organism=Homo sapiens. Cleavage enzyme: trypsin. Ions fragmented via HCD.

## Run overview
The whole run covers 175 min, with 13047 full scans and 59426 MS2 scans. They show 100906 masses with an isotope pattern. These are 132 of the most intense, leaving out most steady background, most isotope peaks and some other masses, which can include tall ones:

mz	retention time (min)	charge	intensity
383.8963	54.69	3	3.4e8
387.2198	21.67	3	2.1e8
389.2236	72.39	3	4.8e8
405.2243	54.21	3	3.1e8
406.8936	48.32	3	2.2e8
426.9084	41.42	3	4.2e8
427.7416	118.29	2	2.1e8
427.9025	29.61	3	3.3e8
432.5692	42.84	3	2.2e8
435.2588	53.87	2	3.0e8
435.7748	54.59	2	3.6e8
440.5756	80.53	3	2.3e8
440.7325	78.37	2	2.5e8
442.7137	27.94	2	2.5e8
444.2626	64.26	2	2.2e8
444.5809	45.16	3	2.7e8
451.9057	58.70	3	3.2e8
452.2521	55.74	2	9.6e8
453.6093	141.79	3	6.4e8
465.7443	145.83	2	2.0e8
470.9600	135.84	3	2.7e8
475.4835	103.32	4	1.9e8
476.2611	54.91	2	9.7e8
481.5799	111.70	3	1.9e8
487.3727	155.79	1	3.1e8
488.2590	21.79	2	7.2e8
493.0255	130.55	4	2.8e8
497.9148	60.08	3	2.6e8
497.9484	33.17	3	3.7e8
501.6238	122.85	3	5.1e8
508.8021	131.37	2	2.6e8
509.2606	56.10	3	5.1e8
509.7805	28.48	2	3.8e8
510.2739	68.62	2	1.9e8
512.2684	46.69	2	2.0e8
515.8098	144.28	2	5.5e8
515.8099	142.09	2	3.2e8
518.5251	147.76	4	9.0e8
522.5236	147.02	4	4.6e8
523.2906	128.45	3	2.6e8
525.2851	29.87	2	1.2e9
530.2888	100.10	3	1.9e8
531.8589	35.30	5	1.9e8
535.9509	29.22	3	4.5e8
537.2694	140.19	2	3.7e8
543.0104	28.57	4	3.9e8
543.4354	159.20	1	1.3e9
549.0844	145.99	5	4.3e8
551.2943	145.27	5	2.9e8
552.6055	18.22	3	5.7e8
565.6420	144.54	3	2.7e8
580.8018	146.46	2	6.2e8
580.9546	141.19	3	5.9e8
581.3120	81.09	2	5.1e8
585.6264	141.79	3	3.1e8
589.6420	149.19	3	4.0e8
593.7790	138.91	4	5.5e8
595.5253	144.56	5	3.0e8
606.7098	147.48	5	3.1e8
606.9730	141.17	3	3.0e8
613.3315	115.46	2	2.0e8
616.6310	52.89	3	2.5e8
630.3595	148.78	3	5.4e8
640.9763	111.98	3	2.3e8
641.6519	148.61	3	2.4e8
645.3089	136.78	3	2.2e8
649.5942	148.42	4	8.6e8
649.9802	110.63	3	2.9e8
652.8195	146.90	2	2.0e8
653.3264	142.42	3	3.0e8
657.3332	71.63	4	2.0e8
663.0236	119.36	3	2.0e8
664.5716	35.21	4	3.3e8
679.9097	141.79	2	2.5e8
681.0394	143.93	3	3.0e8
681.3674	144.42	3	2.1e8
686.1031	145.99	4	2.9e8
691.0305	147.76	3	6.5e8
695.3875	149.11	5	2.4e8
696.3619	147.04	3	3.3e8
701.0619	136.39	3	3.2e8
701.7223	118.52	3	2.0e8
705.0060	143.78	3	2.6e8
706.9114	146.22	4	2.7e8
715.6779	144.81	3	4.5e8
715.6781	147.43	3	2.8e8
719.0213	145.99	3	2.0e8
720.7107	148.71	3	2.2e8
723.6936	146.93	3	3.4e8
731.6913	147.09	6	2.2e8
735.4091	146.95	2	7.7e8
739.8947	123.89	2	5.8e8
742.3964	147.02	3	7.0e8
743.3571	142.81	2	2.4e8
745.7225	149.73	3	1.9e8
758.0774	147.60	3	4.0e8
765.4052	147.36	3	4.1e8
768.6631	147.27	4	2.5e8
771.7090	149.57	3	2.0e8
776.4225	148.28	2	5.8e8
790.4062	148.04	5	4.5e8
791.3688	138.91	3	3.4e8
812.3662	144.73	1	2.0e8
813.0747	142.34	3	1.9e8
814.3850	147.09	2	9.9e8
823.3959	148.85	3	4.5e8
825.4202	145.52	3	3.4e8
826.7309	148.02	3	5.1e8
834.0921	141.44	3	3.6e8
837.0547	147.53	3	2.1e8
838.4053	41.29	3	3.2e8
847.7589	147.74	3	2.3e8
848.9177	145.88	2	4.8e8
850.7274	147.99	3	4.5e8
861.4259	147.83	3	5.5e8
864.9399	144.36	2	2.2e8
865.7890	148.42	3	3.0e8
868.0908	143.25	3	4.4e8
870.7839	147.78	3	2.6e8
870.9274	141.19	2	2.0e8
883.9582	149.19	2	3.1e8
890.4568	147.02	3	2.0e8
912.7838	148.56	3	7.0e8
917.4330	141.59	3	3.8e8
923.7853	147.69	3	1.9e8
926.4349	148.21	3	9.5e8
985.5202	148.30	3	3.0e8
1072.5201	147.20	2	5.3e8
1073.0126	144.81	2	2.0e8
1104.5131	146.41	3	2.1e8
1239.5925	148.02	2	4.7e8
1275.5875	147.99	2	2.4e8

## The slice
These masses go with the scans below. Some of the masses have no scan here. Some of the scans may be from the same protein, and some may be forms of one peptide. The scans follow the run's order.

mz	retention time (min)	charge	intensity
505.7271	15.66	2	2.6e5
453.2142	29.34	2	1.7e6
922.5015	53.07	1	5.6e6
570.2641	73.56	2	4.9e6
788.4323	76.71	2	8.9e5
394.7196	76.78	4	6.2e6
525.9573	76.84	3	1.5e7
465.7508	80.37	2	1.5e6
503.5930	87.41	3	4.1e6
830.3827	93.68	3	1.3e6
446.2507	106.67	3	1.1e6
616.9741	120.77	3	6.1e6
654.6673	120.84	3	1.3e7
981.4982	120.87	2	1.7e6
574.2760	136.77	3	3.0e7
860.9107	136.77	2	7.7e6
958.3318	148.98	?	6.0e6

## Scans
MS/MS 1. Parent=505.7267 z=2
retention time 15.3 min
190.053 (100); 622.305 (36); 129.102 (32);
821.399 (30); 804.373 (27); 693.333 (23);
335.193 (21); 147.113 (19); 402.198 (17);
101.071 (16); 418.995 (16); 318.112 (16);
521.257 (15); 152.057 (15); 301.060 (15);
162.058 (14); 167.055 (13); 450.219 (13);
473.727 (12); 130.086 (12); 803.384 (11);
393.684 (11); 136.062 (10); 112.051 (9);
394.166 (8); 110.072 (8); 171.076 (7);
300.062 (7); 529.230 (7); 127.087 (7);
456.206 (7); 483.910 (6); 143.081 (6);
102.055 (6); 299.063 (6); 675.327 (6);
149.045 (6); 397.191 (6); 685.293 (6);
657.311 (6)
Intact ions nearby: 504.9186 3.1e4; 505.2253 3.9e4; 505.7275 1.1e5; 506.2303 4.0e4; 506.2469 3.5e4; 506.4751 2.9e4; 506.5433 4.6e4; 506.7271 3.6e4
Likeliest peptide: [+42.0106]-M[+15.9949]QATADSTK (prob. 99%)
Source protein: Isoform RTN1-C of Reticulon-1 (RTN1, Q16799-3)
Matched peaks: y1+ (147.113), y3+ (335.193), y4+ (450.219), y5+ (521.257), y6+ (622.305), y8+ (821.399), b1+ (190.053), b2+ (318.112), y1-H2O+ (129.102), y1-NH3+ (130.086), y7-H2O+ (675.327), y8-H2O+ (803.384), y8-NH3+ (804.373), y8-H2O++ (402.198), a1+ (162.058), precursor-CH4SO++ (473.727), imm(Q) (101.071)

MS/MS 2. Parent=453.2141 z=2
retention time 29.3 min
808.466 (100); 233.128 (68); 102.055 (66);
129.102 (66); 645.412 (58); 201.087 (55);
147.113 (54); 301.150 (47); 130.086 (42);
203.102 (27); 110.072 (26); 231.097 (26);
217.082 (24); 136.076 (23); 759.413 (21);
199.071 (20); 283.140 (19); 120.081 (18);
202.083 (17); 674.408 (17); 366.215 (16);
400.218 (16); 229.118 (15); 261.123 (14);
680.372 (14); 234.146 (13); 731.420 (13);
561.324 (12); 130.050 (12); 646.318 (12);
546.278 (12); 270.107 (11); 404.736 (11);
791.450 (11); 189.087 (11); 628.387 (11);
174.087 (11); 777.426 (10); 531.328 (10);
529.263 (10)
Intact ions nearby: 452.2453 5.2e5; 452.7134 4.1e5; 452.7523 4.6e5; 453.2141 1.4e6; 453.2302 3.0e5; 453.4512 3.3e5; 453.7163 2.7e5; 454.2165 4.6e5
Likeliest peptide: NSVVEASEA (prob. 98%)
Source protein: 14-3-3 protein eta (YWHAH, Q04917)
Matched peaks: b2+ (202.083), b3+ (301.150), b4+ (400.218), b5+ (529.263), y2-H2O+ (201.087), b3-H2O+ (283.140), a2+ (174.087), imm(E) (102.055)

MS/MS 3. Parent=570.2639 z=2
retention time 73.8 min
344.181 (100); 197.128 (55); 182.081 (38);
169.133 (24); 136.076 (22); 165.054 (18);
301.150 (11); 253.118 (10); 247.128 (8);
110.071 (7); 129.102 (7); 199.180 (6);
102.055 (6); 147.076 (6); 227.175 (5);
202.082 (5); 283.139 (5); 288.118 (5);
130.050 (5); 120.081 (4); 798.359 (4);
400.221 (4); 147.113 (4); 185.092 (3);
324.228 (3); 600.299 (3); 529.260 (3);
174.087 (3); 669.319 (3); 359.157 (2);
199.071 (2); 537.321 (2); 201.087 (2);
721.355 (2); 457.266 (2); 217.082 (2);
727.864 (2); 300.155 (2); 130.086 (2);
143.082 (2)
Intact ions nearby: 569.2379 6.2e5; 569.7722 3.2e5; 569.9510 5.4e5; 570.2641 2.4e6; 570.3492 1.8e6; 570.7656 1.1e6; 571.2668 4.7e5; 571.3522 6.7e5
Against scan 2, this peptide measures about 234.10 Da heavier. Recurring here: that scan's b2+, b3+, b4+ and b5+.
Likeliest peptide: NSVVEASEAAY (prob. 99%)
Source protein: 14-3-3 protein eta (YWHAH, Q04917)
Matched peaks: y1+ (182.081), y2+ (253.118), b2+ (202.082), b3+ (301.150), b4+ (400.221), b5+ (529.260), b6+ (600.299), b3-H2O+ (283.139), b7-H2O+ (669.319), b8-H2O+ (798.359), a2+ (174.087), internal EAS (288.118), internal VEA (300.155), internal ASEA (359.157), imm(E) (102.055), imm(Y) (136.076)

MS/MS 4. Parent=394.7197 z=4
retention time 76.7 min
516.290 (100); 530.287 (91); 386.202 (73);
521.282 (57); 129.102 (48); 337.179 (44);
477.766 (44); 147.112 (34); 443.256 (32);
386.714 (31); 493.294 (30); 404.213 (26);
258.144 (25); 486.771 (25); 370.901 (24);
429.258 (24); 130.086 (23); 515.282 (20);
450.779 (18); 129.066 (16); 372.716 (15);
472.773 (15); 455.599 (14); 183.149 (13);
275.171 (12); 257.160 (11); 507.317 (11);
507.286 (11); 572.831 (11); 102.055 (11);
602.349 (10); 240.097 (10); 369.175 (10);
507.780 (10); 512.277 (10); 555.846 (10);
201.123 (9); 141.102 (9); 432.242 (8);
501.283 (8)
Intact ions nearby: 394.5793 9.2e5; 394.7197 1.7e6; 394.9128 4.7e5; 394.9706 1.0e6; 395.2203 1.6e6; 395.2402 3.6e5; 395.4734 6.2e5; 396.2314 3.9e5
Likeliest peptide: RSSWRVISSIEQK (prob. 99%)
Source protein: 14-3-3 protein eta (YWHAH, Q04917) (or a close relative)
Matched peaks: y1+ (147.112), y2+ (275.171), y3+ (404.213), b5++ (337.179), b6++ (386.714), b6+++ (258.144), b7++ (443.256), b8++ (486.771), b9++ (530.287), y1-H2O+ (129.102), y1-NH3+ (130.086), y2-H2O+ (257.160), y3-H2O+ (386.202), b8-H2O++ (477.766), b9-H2O++ (521.282), internal IS (201.123), imm(E) (102.055)

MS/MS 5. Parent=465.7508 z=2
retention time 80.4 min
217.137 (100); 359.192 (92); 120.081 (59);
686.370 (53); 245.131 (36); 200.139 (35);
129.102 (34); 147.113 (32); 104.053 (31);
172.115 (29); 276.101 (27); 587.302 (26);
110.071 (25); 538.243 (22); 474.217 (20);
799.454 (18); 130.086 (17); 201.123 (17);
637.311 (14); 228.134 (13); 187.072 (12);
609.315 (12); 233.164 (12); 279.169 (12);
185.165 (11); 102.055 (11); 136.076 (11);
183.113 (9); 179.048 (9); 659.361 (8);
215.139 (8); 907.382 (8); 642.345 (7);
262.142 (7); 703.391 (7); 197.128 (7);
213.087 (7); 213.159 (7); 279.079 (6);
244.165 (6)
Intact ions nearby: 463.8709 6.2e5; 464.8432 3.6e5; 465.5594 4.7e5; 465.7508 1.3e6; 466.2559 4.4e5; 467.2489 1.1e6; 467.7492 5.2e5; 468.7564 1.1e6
Likeliest peptide: MLVIDPDK (prob. 99%)
Source protein: Mitogen-activated protein kinase 9 (MAPK9, P45984)
Matched peaks: y1+ (147.113), y2+ (262.142), y3+ (359.192), y4+ (474.217), y5+ (587.302), y6+ (686.370), y7+ (799.454), b2+ (245.131), y1-H2O+ (129.102), y1-NH3+ (130.086), a2+ (217.137), internal LV-CO (185.165), internal DP (213.087), internal LV (213.159), imm(M) (104.053)

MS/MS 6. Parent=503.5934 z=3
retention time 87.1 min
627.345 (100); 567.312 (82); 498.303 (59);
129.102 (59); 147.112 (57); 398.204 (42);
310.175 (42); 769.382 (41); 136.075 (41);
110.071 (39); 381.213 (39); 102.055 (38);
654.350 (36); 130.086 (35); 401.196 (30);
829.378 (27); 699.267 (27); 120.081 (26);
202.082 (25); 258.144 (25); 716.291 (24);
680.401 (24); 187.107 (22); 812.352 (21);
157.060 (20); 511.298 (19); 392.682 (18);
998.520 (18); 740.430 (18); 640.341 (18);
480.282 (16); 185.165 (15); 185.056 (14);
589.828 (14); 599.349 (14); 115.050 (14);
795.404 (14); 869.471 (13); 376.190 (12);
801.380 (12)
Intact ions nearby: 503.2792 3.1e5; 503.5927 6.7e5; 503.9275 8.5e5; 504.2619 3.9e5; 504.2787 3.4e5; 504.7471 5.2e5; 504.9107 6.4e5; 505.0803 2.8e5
Likeliest peptide: SNEDRNLLSVAYK (prob. 99%)
Source protein: 14-3-3 protein eta (YWHAH, Q04917)
Matched peaks: y1+ (147.112), y2+ (310.175), y3+ (381.213), y4+ (480.282), y5+ (567.312), y6+ (680.401), y10++ (589.828), y11++ (654.350), b2+ (202.082), b6+ (716.291), b7+ (829.378), y1-H2O+ (129.102), y1-NH3+ (130.086), b2-NH3+ (185.056), b6-NH3+ (699.267), b7-NH3+ (812.352), a7+ (801.380), internal SV (187.107), internal SVA (258.144), imm(E) (102.055), imm(Y) (136.075)

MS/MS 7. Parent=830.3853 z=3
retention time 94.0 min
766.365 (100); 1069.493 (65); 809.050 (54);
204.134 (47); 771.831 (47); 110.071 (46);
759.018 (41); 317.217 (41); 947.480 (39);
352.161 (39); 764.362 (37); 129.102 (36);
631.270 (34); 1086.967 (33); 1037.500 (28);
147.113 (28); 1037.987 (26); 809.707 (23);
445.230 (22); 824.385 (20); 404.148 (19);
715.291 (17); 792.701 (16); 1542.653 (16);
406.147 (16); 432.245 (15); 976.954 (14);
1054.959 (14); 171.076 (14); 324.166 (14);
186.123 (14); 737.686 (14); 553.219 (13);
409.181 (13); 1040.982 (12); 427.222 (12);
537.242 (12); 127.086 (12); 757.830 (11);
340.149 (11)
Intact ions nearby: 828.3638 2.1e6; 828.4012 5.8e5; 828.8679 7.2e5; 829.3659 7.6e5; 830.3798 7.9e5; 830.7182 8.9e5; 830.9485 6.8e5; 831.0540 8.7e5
Likeliest peptide: [+42.0106]-ATHGQTC[+57.0215]ARPM[+15.9949]C[+57.0215]IPPSYADLGK (prob. 90%)
Source protein: Non-selective voltage-gated ion channel VDAC2 (VDAC2, P45880)
Matched peaks: y1+ (147.113), y2+ (204.134), y3+ (317.217), y4+ (432.245), y9+ (947.480), y17++ (976.954), y18++ (1040.982), y19++ (1069.493), y20+++ (759.018), y21+++ (792.701), b3+ (352.161), b4+ (409.181), b5+ (537.242), b12++ (715.291), b13+ (1542.653), b13++ (771.831), b19++ (1086.967), y1-H2O+ (129.102), y2-H2O+ (186.123), y19-CH4SO++ (1037.500), a3+ (324.166), precursor-CH4SO+++ (809.050), precursor-H2O+++ (824.385), internal PPSYAD (631.270), imm(H) (110.071)

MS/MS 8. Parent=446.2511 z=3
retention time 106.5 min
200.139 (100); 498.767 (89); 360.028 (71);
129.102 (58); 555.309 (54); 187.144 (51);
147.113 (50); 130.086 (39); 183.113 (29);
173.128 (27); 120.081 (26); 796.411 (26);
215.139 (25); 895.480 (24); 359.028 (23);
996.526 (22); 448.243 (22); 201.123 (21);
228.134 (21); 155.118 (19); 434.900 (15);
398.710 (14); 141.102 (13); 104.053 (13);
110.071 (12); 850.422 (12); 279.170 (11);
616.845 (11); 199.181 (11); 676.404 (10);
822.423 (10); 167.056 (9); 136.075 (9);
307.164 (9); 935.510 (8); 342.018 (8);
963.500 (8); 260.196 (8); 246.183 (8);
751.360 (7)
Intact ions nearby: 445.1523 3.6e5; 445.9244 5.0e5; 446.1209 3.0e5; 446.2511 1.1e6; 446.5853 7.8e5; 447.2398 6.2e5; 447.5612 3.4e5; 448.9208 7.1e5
Likeliest peptide: NLITVC[+57.0215]RFSVK (prob. 99%)
Source protein: RUN domain-containing protein 3A (RUNDC3A, Q59EK9) (or a close relative)
Matched peaks: y1+ (147.113), y2+ (246.183), y6+ (796.411), y6++ (398.710), y7+ (895.480), y7++ (448.243), y8+ (996.526), y8++ (498.767), y9++ (555.309), b2+ (228.134), y1-H2O+ (129.102), y1-NH3+ (130.086), a2+ (200.139), internal TV-CO (173.128), internal TV-H2O (183.113), internal IT-CO (187.144), internal TV (201.123), internal IT (215.139), imm(F) (120.081)

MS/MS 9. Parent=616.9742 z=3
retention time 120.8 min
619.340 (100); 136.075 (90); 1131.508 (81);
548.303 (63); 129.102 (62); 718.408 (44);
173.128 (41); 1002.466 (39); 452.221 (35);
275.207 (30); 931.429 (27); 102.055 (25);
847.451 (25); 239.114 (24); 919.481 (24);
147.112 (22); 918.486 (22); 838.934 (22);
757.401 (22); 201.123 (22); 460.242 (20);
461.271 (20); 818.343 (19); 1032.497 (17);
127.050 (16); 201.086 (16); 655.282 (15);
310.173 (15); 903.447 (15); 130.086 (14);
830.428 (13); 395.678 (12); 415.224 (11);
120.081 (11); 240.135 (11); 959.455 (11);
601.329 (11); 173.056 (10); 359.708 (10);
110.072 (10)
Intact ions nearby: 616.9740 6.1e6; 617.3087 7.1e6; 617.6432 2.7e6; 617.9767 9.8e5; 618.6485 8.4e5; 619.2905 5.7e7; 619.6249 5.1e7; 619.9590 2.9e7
Likeliest peptide: GDYYRYLAEVASGEKK (prob. 99%)
Source protein: 14-3-3 protein eta (YWHAH, Q04917)
Matched peaks: y1+ (147.112), y2+ (275.207), y4+ (461.271), y5+ (548.303), y6+ (619.340), y6++ (310.173), y7+ (718.408), y7++ (359.708), y8+ (847.451), y9+ (918.486), y13++ (757.401), y14++ (838.934), b2+ (173.056), b5+ (655.282), b6+ (818.343), b7+ (931.429), b8+ (1002.466), b9+ (1131.508), y1-H2O+ (129.102), y1-NH3+ (130.086), y6-H2O+ (601.329), y8-NH3+ (830.428), y8-H2O++ (415.224), internal AE (201.086), imm(E) (102.055), imm(Y) (136.075)

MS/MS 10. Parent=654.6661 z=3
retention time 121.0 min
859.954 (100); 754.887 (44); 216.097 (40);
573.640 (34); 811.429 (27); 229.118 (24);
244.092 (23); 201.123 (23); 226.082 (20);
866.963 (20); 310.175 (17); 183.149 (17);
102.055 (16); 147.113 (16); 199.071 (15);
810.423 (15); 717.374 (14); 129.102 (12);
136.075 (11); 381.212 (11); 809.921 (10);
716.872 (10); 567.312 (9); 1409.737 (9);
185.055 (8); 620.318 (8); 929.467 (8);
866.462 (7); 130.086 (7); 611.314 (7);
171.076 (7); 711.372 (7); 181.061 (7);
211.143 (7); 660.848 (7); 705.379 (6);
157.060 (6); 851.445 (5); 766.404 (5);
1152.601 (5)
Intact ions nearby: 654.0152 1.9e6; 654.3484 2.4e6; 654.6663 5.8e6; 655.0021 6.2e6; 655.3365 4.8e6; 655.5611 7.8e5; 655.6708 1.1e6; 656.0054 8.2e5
Against scan 6, this peptide measures about 453.22 Da heavier. Recurring here: scan 6's y1+, y2+, y3+ and y5+.
Likeliest peptide: NEPLSNEDRNLLSVAYK (prob. 99%)
Source protein: 14-3-3 protein eta (YWHAH, Q04917)
Matched peaks: y1+ (147.113), y2+ (310.175), y3+ (381.212), y5+ (567.312), y12++ (711.372), y13++ (754.887), y14++ (811.429), y15++ (859.954), y15+++ (573.640), b2+ (244.092), y1-H2O+ (129.102), y1-NH3+ (130.086), y15-NH3++ (851.445), b2-H2O+ (226.082), a2+ (216.097), internal PL-CO (183.149), internal LS (201.123), internal PL (211.143), imm(E) (102.055), imm(Y) (136.075)

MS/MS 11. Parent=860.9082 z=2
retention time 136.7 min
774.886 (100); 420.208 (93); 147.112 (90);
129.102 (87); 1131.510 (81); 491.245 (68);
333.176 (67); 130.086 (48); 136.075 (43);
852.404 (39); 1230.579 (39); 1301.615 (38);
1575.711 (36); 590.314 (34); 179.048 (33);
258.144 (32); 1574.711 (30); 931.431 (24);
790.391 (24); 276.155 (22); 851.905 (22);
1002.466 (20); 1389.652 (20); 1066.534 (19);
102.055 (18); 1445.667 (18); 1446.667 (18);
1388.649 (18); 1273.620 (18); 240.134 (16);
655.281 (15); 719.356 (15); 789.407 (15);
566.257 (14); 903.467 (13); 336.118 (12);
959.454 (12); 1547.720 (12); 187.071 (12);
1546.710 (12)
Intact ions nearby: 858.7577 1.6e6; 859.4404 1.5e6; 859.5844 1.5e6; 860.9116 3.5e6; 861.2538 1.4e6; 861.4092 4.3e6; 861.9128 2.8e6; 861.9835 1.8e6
Relative to scan 9, this peptide measures about 128.10 Da lighter. Recurring here: that scan's b5+, b7+, b8+, b9+ and y1+. Shifted by that mass: scan 9's y4+ to 333.176 (y3+ here), y5+ to 420.208 (y4+ here), y6+ to 491.245 (y5+ here), y7+ to 590.314 (y6+ here), y8+ to 719.356 (y7+ here).
Likeliest peptide: GDYYRYLAEVASGEK (prob. 99%)
Source protein: 14-3-3 protein eta (YWHAH, Q04917)
Matched peaks: y1+ (147.112), y2+ (276.155), y3+ (333.176), y4+ (420.208), y5+ (491.245), y6+ (590.314), y7+ (719.356), y8+ (790.391), y10+ (1066.534), y13++ (774.886), b3+ (336.118), b5+ (655.281), b7+ (931.431), b8+ (1002.466), b9+ (1131.510), b9++ (566.257), b10+ (1230.579), b11+ (1301.615), b12+ (1388.649), b13+ (1445.667), b14+ (1574.711), y1-H2O+ (129.102), y1-NH3+ (130.086), y2-H2O+ (258.144), a11+ (1273.620), a14+ (1546.710), precursor-H2O++ (851.905), precursor-NH3++ (852.404), internal GE (187.071), imm(E) (102.055), imm(Y) (136.075), b12+ iso1 (1389.652), b13+ iso1 (1446.667), a14+ iso1 (1547.720), b14+ iso1 (1575.711)

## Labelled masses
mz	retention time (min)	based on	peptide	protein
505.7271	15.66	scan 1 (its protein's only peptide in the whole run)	[+42.0106]-M[+15.9949]QATADSTK	RTN1 (rests on one peptide)
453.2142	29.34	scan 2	NSVVEASEA	YWHAH
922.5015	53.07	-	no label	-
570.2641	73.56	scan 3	NSVVEASEAAY	YWHAH
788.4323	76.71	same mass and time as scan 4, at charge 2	RSSWRVISSIEQK	YWHAH (or a close relative)
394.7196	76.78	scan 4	RSSWRVISSIEQK	YWHAH (or a close relative)
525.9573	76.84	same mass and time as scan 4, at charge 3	RSSWRVISSIEQK	YWHAH (or a close relative)
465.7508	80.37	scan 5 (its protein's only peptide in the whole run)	MLVIDPDK	MAPK9 (rests on one peptide)
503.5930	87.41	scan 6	SNEDRNLLSVAYK	YWHAH
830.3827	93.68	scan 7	[+42.0106]-ATHGQTC[+57.0215]ARPM[+15.9949]C[+57.0215]IPPSYADLGK	VDAC2
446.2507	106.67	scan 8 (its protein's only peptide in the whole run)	NLITVC[+57.0215]RFSVK	RUNDC3A (or a close relative) (rests on one peptide)
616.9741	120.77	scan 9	GDYYRYLAEVASGEKK	YWHAH
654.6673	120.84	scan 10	NEPLSNEDRNLLSVAYK	YWHAH
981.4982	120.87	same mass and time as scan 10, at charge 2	NEPLSNEDRNLLSVAYK	YWHAH
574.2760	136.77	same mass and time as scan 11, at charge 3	GDYYRYLAEVASGEK	YWHAH
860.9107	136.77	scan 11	GDYYRYLAEVASGEK	YWHAH
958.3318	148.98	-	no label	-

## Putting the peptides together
- Scans 2, 3, 4, 6, 9, 10 and 11: 7 peptides of 14-3-3 protein eta (YWHAH, Q04917). These scans cover residues 34-50, 57-69 and 128-154 of its 246 residues. 1 of the peptides could also come from a close relative.